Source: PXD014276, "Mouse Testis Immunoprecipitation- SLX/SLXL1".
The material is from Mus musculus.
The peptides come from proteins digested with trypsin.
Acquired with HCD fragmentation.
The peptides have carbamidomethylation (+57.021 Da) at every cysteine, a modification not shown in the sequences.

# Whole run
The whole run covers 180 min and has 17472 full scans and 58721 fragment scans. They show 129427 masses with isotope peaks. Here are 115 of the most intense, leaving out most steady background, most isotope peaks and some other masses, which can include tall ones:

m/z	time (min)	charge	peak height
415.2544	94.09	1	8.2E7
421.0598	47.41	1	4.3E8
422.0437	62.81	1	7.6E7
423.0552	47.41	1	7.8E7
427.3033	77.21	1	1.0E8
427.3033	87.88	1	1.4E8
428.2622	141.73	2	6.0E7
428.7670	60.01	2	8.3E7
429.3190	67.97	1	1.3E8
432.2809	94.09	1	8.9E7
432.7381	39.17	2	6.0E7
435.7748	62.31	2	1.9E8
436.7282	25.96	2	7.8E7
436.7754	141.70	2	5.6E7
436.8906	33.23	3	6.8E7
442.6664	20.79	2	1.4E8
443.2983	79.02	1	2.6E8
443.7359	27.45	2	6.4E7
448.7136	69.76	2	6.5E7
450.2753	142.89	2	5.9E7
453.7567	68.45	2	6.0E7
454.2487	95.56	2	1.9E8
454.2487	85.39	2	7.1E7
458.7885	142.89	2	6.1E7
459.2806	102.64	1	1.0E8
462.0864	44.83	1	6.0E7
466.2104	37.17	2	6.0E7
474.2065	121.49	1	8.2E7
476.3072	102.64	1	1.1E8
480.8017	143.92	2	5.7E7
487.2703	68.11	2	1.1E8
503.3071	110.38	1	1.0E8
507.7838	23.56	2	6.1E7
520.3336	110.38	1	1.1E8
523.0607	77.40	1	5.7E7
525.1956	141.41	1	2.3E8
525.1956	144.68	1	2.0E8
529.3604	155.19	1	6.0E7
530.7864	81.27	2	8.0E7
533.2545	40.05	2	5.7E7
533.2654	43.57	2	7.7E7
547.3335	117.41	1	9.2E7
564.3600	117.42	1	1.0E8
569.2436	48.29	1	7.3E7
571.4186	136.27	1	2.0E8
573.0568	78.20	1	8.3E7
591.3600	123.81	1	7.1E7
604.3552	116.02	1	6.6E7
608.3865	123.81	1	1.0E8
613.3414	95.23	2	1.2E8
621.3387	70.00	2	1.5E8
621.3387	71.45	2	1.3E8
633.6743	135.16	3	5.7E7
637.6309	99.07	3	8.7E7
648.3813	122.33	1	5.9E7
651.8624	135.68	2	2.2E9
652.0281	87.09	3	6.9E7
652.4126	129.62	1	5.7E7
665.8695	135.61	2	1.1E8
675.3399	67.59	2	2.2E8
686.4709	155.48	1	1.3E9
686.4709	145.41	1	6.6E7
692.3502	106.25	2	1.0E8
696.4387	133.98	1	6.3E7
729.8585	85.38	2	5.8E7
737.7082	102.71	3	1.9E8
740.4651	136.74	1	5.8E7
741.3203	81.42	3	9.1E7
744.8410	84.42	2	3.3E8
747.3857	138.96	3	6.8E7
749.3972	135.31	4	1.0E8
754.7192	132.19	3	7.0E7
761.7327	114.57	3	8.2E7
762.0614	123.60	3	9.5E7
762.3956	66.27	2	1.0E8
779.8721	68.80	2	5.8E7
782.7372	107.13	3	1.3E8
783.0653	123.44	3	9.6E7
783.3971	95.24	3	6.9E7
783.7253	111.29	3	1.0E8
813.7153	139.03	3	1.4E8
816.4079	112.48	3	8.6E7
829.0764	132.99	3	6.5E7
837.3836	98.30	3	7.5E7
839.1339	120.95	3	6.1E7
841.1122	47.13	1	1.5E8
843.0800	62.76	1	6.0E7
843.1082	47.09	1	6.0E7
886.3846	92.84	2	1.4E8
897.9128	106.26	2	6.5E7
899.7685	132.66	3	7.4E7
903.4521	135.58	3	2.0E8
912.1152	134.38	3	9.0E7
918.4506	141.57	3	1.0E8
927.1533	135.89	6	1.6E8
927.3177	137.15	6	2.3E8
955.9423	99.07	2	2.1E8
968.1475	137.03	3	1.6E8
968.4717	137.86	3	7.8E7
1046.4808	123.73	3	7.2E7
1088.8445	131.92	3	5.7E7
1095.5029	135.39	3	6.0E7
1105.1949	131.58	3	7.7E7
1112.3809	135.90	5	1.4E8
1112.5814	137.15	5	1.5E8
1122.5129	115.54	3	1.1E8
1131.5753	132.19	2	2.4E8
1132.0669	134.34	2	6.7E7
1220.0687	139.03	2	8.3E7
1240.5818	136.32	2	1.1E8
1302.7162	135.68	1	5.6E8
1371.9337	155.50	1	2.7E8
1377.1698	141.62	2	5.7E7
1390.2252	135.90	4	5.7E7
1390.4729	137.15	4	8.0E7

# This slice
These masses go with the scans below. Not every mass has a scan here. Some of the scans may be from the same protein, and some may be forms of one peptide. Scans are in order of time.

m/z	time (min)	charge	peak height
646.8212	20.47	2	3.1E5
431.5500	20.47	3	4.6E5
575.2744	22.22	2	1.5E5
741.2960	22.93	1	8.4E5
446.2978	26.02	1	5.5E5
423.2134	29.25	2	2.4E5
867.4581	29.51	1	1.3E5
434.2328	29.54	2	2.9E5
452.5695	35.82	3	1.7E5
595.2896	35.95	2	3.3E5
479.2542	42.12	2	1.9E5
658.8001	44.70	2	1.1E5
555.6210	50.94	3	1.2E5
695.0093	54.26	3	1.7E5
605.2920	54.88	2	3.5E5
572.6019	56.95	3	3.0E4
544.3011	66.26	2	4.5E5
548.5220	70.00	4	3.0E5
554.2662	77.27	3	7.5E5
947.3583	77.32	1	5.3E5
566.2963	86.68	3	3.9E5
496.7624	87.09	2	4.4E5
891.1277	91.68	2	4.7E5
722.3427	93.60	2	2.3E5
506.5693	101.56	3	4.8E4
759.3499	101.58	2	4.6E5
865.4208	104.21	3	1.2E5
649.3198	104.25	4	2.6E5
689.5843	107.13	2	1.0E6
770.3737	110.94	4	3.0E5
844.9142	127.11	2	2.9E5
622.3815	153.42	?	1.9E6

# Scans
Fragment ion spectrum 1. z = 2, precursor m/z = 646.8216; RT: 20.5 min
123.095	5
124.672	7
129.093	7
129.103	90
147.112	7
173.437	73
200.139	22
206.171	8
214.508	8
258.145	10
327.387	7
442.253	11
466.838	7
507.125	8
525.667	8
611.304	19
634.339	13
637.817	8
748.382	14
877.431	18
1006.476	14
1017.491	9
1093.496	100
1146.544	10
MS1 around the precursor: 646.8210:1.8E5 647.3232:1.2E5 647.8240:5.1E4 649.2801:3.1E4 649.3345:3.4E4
Peak assignments: y1-H2O 129.103 | y1 147.112 | b2 200.139 | y2-H2O 258.145 | y10++ 611.304 | y5 634.339 | parent-H2O++ 637.817 | y6 748.382 | y7 877.431 | y8 1006.476 | b9 1017.491 | y9 1093.496 | b10 1146.544
Candidates: {"AKSEENTKEEK": "very strong, 99%"}

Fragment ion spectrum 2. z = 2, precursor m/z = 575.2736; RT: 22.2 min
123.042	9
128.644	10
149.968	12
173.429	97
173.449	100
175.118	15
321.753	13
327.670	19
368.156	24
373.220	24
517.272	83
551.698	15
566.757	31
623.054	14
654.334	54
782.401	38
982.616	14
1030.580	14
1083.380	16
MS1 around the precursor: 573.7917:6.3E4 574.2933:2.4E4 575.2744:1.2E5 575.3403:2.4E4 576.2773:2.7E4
Peak assignments: y1 175.118 | y6++ 327.670 | b3 368.156 | y3 373.220 | y5 517.272 | parent-NH3++ 566.757 | y6 654.334 | y7 782.401
Candidates: {"[Gln->pyro-Glu]-QQQQHGSPTR": "very strong, 99%"}

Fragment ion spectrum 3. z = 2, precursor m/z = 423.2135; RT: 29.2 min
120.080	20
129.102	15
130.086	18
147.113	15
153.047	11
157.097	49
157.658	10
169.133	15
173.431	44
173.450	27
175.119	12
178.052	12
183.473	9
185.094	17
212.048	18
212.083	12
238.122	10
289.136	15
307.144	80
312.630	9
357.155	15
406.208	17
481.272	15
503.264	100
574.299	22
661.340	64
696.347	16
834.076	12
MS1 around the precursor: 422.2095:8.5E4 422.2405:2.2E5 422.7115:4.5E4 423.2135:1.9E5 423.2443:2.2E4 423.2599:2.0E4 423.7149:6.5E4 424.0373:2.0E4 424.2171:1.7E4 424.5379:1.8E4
Peak assignments: y1-H2O 129.102 | y1-NH3 130.086 | y1 147.113 | a2 157.097 | b2 185.094 | y2 307.144 | y3 406.208 | y4 503.264 | y5 574.299 | y6 661.340
Candidates: {"SPSAPVCK": "very strong, 99%"}

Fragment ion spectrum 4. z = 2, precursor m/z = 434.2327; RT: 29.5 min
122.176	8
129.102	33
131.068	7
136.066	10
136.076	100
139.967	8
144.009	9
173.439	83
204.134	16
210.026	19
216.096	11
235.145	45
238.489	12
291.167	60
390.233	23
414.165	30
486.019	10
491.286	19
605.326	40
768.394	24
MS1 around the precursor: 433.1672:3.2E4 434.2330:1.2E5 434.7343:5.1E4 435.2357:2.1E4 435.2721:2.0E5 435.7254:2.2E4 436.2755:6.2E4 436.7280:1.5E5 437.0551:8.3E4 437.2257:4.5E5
Peak assignments: y1-H2O 129.102 | imm. Y 136.076 | y2 204.134 | int(NT) 216.096 | a2 235.145 | y3 291.167 | y4 390.233 | y5 491.286 | y6 605.326 | y7 768.394
Candidates: {"VYNTVSGK": "very strong, 99%"}

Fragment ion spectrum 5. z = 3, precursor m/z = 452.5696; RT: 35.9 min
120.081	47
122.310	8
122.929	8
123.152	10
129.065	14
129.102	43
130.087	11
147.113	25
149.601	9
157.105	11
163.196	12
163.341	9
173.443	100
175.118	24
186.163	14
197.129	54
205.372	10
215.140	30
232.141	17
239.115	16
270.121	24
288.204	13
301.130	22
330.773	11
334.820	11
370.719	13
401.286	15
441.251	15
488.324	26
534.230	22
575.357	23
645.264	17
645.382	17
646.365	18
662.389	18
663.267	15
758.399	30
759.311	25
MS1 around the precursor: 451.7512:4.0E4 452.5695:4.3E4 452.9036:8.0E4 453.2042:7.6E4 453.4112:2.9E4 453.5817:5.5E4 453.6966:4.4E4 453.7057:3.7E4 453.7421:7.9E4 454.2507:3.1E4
Peak assignments: y1 175.118 | b2 239.115 | y2 288.204 | y3 401.286 | y4 488.324 | y5 575.357 | y6 662.389
Candidates: {"THPPSSSSSSIIR": "very strong, 99%"}

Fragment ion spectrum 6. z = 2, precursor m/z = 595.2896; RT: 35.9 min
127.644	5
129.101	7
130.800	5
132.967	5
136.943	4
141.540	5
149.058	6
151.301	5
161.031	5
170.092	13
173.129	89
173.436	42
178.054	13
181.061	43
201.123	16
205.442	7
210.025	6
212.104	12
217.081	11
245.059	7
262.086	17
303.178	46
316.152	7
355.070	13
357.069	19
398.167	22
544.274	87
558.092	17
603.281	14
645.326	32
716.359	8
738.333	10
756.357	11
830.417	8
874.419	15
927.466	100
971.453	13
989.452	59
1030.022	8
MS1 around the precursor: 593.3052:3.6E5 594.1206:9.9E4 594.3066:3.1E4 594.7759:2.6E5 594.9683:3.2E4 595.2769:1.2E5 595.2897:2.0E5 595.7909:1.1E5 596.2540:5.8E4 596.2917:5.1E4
Peak assignments: y1-H2O 129.101 | a2 173.129 | b2 201.123 | int(PGG) 212.104 | int(DT) 217.081 | b3 316.152 | int(PGGAD) 398.167 | y6 544.274 | y7 645.326 | y8-NH3 756.357 | y9 874.419 | y10-H2O 971.453 | y10 989.452
Candidates: {"SIDTQTPGGADK": "strong, 90%"}

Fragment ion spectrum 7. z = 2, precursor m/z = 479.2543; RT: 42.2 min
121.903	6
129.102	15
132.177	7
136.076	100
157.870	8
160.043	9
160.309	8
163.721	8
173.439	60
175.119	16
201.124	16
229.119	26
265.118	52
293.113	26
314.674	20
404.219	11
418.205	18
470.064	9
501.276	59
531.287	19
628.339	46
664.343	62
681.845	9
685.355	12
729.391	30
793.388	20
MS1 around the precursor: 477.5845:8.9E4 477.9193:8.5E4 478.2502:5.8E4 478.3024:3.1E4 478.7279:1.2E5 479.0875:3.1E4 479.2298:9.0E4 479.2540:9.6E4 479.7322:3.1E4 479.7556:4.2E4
Peak assignments: y1 175.119 | a2 201.124 | b2 229.119 | y5++ 314.674 | y4 531.287 | y5 628.339 | y6 729.391
Candidates: {"DLTPEQVR": "very strong, 98%"}

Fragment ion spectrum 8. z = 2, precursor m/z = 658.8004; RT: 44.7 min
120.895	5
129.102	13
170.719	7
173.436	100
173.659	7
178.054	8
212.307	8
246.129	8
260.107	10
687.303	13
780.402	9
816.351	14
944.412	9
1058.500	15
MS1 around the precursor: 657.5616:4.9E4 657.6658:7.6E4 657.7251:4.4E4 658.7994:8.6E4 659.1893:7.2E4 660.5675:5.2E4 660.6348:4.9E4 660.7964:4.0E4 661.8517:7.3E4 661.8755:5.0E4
Peak assignments: b2 260.107 | b6 687.303 | y7 816.351 | y8 944.412
Candidates: {"VCLQEGDENPR": "strong, 90%"}

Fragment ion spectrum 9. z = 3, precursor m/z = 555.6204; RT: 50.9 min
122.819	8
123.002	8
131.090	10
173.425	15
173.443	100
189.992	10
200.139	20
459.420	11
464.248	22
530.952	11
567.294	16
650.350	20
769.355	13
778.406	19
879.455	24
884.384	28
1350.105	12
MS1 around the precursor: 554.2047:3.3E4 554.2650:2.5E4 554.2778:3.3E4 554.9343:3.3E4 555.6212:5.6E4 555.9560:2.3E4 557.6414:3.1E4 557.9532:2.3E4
Peak assignments: y4 464.248 | y6 650.350 | y8 778.406 | y9 879.455
Candidates: {"TSPTVATQTGASVTSTR": "strong, 90%"}

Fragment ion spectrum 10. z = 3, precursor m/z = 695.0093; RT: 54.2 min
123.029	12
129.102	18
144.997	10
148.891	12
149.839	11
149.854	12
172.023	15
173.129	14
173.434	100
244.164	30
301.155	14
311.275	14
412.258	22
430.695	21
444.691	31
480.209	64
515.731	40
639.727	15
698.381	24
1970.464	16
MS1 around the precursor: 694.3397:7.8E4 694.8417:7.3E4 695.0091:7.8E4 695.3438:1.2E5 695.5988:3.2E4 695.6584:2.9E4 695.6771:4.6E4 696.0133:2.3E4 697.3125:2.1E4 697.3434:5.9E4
Peak assignments: y1-H2O 129.102 | y2 244.164 | y4 412.258 | b8++ 444.691 | b9++ 480.209 | b10++ 515.731 | y7 698.381
Candidates: {"[Gln->pyro-Glu]-QSPFHGNHAAINQSQAPAPK": "strong, 90%"}

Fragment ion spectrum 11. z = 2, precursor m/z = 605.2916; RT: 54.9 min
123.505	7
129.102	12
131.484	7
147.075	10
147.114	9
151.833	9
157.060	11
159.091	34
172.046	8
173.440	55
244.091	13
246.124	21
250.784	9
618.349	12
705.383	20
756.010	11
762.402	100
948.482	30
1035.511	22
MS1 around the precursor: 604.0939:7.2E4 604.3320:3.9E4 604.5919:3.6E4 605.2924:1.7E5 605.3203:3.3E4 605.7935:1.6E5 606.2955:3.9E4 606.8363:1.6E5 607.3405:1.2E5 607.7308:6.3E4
Peak assignments: y1-H2O 129.102 | a2 147.075 | y1 147.114 | b2-H2O 157.060 | imm. W 159.091 | b3-H2O 244.091 | y5 618.349 | y6 705.383 | y7 762.402 | y8 948.482 | y9 1035.511
Candidates: {"SSSWGSTEQLK": "very strong, 99%"}

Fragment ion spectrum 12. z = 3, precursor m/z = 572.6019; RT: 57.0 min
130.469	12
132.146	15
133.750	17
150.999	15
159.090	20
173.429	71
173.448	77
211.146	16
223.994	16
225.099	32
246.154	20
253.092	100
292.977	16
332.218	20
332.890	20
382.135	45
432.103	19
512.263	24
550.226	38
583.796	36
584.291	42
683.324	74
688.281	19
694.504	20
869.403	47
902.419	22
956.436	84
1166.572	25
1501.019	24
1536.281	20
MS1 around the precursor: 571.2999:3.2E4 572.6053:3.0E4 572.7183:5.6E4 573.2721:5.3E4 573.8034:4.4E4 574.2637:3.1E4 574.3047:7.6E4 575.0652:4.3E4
Peak assignments: imm. W 159.090 | int(PL) 211.146 | a2 225.099 | y2 246.154 | b2 253.092 | b3 382.135 | y4 512.263 | b5 550.226 | y10++ 583.796 | y6 683.324 | y7 869.403 | y8 956.436 | y10 1166.572
Candidates: {"DHEPAPLSWGNHEAR": "very strong, 99%"}

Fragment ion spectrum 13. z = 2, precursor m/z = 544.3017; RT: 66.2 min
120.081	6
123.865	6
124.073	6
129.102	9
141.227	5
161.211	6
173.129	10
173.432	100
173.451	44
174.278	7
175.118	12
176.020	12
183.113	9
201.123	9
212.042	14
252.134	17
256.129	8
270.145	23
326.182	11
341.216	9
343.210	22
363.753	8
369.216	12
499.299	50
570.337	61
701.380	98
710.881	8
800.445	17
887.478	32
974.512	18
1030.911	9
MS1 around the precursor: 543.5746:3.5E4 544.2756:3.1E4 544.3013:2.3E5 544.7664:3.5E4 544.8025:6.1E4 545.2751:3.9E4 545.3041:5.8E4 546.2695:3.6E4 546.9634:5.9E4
Peak assignments: a2 173.129 | y1 175.118 | b2-H2O 183.113 | b2 201.123 | b3-H2O 270.145 | y3-NH3 326.182 | y3 343.210 | b4-H2O 369.216 | y5 499.299 | y6 570.337 | y7 701.380 | y8 800.445 | y9 887.478 | y10 974.512
Candidates: {"LSSVMAGVPAR": "very strong, 99%"}

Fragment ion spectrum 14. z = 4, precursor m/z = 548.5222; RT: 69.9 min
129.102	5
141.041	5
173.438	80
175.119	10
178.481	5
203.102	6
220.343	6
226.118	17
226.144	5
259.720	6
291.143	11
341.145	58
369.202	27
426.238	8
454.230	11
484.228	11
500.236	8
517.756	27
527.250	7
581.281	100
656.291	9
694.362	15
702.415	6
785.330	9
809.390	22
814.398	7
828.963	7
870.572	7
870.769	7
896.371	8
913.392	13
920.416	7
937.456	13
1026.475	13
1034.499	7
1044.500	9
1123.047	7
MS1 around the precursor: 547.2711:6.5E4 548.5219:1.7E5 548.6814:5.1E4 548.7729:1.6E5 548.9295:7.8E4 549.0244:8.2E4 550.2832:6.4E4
Peak assignments: y1 175.119 | a2 203.102 | int(PQ) 226.118 | y5++ 291.143 | int(PQD) 341.145 | y3 369.202 | int(IPQD) 454.230 | y4 484.228 | int(EEQL) 500.236 | y9++ 517.756 | b5-H2O 527.250 | y5 581.281 | b6-H2O 656.291 | y6 694.362 | b7-H2O 785.330 | y7 809.390 | b8-H2O 913.392 | y8-NH3 920.416 | y8 937.456 | b9-H2O 1026.475 | y9 1034.499 | b9 1044.500
Candidates: {"ETGEKEEQLIPQDIPDGHR": "very strong, 99%"}

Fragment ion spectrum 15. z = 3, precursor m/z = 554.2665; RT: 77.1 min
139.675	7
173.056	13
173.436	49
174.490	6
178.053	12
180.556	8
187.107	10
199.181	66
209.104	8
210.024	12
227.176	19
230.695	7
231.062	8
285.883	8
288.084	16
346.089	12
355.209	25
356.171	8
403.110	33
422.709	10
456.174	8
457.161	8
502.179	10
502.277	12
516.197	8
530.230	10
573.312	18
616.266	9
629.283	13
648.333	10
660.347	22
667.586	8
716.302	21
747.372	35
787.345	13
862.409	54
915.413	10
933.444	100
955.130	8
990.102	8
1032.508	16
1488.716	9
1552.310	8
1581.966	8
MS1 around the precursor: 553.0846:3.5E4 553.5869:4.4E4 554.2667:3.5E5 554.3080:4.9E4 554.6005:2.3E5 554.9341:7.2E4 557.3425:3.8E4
Peak assignments: int(GD) 173.056 | a2 199.181 | int(HA) 209.104 | b2 227.176 | int(DD) 231.062 | int(GDD) 288.084 | int(DDD) 346.089 | y3 355.209 | int(AFH) 356.171 | int(GDDD) 403.110 | y8-H2O++ 422.709 | y4 502.277 | y5 573.312 | b6 629.283 | y6 660.347 | y7 747.372 | y8 862.409 | y9 933.444 | y10 1032.508
Candidates: {"LLGDDDVADSSAFHAK": "very strong, 99%"}

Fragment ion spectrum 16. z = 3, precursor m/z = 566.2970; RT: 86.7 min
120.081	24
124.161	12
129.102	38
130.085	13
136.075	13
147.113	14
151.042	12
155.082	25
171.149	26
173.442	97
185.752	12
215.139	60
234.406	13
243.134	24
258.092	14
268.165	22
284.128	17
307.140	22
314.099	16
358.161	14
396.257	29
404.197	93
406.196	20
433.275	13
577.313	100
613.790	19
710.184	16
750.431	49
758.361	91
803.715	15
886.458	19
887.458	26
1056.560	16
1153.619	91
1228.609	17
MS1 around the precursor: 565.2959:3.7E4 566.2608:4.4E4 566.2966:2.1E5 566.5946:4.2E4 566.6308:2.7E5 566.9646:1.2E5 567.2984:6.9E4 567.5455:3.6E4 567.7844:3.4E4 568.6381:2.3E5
Peak assignments: y1-H2O 129.102 | y1-NH3 130.085 | y1 147.113 | int(PG) 155.082 | a2 215.139 | b2 243.134 | int(PC) 258.092 | int(PGI) 268.165 | y2 307.140 | b3 358.161 | int(PGIK) 396.257 | y3 404.197 | y10++ 577.313 | y6 758.361 | y7 886.458 | y9 1056.560 | y10 1153.619
Candidates: {"LEDSVPGIKPWAPCK": "very strong, 99%"}

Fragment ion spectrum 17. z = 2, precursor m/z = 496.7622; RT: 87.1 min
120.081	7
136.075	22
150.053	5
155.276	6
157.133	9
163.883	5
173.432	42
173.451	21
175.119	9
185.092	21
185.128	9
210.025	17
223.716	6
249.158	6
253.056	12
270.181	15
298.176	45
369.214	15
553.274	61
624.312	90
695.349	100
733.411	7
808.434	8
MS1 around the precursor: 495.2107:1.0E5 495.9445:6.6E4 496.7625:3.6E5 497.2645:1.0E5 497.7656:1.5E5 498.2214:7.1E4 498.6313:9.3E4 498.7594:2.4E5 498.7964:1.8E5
Peak assignments: imm. Y 136.075 | int(AL-CO) 157.133 | y1 175.119 | b2 185.092 | int(AL) 185.128 | a3 270.181 | b3 298.176 | b4 369.214 | y5 553.274 | y6 624.312 | y7 695.349 | y8 808.434
Candidates: {"[Acetyl]-AALAAGGYTR": "very strong, 99%"}

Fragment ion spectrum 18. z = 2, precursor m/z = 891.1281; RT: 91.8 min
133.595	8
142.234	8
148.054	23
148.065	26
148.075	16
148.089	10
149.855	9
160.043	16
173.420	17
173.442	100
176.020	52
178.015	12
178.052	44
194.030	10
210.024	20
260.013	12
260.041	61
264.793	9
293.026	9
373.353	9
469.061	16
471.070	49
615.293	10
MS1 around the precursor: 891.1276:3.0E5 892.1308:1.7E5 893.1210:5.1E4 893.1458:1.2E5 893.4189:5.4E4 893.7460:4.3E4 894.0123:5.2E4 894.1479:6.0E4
Peak assignments: none made
Candidates: no peptide assigned

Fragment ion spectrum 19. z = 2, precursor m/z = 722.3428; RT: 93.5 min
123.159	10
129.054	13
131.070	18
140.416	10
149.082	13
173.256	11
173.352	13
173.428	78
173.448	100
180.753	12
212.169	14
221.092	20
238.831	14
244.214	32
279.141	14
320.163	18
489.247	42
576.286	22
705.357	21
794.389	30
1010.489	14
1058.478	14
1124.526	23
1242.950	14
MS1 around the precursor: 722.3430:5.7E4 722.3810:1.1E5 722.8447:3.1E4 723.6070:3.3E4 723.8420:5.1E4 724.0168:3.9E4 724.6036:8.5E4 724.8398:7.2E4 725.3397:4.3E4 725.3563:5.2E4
Peak assignments: b2 221.092 | b3 320.163 | y4 489.247 | y5 576.286 | y7 794.389 | y10 1124.526
Candidates: {"YGVACVAFSPNMK": "strong, 90%"}

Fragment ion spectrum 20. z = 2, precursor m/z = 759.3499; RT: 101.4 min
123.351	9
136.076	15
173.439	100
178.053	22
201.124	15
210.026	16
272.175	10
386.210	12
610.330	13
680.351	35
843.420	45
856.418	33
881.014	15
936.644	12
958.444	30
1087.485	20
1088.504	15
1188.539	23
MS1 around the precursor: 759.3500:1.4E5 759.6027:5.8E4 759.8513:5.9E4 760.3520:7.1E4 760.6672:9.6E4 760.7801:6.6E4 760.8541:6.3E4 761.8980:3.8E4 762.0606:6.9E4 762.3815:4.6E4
Peak assignments: imm. Y 136.076 | b2 201.124 | y2 272.175 | y3 386.210 | y5 680.351 | y6 843.420 | y7 958.444 | y8 1087.485 | y9 1188.539
Candidates: {"ISETEDYFFNPR": "very strong, 99%"}

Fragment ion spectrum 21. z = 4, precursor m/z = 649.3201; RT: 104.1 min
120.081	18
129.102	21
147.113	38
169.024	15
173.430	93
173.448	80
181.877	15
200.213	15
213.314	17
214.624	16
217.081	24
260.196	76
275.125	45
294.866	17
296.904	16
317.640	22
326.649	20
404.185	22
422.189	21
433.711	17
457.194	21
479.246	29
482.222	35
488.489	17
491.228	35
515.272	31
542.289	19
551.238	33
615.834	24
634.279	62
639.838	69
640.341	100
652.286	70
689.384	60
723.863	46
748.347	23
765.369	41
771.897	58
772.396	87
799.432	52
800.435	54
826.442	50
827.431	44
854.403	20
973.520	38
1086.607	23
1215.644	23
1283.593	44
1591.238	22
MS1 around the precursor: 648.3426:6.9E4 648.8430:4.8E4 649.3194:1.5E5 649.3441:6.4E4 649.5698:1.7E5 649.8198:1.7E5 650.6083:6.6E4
Peak assignments: imm. F 120.081 | y1-H2O 129.102 | y1 147.113 | int(TD) 217.081 | y2 260.196 | b2 275.125 | b5-H2O++ 317.640 | b5++ 326.649 | b3-H2O 404.185 | b3 422.189 | b7++ 433.711 | int(PTEE) 457.194 | b8-H2O++ 482.222 | b8++ 491.228 | b4 551.238 | b5-H2O 634.279 | b5 652.286 | y7 689.384 | b6 765.369 | y14++ 771.897 | y14++ iso1 772.396 | y8 826.442 | y9 973.520 | y10 1086.607 | y11 1215.644
Candidates: {"HHFETLTDAPTEELFHGSLGDIK": "very strong, 99%"}

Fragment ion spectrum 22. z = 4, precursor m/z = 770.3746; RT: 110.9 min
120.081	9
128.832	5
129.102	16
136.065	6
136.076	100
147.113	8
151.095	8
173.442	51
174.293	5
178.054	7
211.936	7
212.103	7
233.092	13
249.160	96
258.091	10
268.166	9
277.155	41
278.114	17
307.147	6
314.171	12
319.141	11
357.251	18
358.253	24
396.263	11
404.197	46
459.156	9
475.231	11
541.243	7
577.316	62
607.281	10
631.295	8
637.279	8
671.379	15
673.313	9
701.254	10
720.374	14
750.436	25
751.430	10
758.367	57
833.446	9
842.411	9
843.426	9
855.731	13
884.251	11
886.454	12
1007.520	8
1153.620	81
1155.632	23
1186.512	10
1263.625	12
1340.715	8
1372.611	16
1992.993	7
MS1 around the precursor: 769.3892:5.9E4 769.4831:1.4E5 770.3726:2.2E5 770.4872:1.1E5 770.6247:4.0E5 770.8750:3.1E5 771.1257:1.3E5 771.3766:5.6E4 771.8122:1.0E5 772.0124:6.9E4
Compared with scan 16, this peptide measures about 1381.60 Da heavier. The peaks in common include scan 16's y1, y2, y3, y6, y7, y10 and y10++.
Peak assignments: y1-H2O 129.102 | imm. Y 136.076 | y1 147.113 | int(NP) 212.103 | a2 249.160 | int(PC) 258.091 | int(PGI) 268.166 | b2 277.155 | int(YN) 278.114 | y2 307.147 | int(PGIK) 396.263 | y3 404.197 | int(PDMD) 459.156 | y4 475.231 | y10++ 577.316 | int(PDMDNQ) 701.254 | y6 758.367 | y22+++ 842.411 | y7 886.454 | y10 1153.620
Candidates: {"YLYNPDMDNQKLEDSVPGIKPWAPCK": "strong, 90%"}

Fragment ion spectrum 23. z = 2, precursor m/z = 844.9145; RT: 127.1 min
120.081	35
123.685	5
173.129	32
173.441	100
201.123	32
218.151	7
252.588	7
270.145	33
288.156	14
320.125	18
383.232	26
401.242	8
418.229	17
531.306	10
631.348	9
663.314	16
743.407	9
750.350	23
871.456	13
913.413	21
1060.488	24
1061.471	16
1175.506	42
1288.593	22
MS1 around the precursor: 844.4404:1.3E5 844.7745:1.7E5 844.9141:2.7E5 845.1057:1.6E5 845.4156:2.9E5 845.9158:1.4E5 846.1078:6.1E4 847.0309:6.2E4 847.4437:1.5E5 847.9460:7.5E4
Peak assignments: imm. F 120.081 | a2 173.129 | b2 201.123 | y2 218.151 | b3-H2O 270.145 | b3 288.156 | b4-H2O 383.232 | b4 401.242 | y6 663.314 | y7 750.350 | y8 913.413 | y9 1060.488 | y10 1175.506 | y11 1288.593
Candidates: {"SISLIDFYSGECVAK": "very strong, 99%"}

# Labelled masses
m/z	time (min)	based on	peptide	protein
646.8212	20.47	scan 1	AKSEENTKEEK	St13
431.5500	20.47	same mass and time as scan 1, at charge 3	AKSEENTKEEK	St13
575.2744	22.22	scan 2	[Gln->pyro-Glu]-QQQQHGSPTR	Fam117b
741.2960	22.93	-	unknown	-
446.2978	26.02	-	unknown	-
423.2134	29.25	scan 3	SPSAPVCK	Fam117b
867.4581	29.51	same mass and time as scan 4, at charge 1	VYNTVSGK	Wdr62
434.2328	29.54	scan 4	VYNTVSGK	Wdr62
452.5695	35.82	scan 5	THPPSSSSSSIIR	Fam117b
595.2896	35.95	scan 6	SIDTQTPGGADK	Fam117b
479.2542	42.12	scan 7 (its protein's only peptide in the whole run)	DLTPEQVR	Galt (rests on one peptide)
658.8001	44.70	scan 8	VCLQEGDENPR	Ift52
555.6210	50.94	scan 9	TSPTVATQTGASVTSTR	Fam117b
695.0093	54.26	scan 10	[Gln->pyro-Glu]-QSPFHGNHAAINQSQAPAPK	Fam117b
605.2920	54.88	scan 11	SSSWGSTEQLK	Fam117b
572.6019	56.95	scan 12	DHEPAPLSWGNHEAR	Wdr62
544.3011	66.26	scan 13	LSSVMAGVPAR	Wdr62
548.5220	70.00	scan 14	ETGEKEEQLIPQDIPDGHR	Fam117b
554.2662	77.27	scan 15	LLGDDDVADSSAFHAK	Wdr62
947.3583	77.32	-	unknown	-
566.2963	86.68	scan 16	LEDSVPGIKPWAPCK	Art3
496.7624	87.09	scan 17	[Acetyl]-AALAAGGYTR	Wdr62
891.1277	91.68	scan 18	unknown	-
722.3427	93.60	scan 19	YGVACVAFSPNMK	Wdr62
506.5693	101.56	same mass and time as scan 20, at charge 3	ISETEDYFFNPR	Wdr62
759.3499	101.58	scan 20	ISETEDYFFNPR	Wdr62
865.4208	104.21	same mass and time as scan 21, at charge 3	HHFETLTDAPTEELFHGSLGDIK	Wdr62
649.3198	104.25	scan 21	HHFETLTDAPTEELFHGSLGDIK	Wdr62
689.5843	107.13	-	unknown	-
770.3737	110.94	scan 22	YLYNPDMDNQKLEDSVPGIKPWAPCK	Art3
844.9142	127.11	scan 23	SISLIDFYSGECVAK	Wdr62
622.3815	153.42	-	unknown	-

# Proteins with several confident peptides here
- Scans 2, 3, 5, 6, 9, 10, 11 and 14: 8 peptides of Protein FAM117B (Fam117b, Q3U3E2). These scans cover residues 45-54, 101-117, 188-195, 200-212, 266-276, 301-320, 354-372 and 386-397 of its 584 residues.
- Scans 4, 12, 13, 15, 17, 19, 20, 21 and 23: 9 peptides of WD repeat-containing protein 62 (Wdr62, Q3U3T8). These scans cover residues 2-11, 18-28, 156-168, 654-661, 696-710, 840-855, 1081-1115 and 1275-1289 of its 1523 residues.
- Scans 16 and 22: 2 peptides of NAD(P)(+)--arginine ADP-ribosyltransferase (Art3, E9QNU1). These scans cover residues 277-302 of its 373 residues.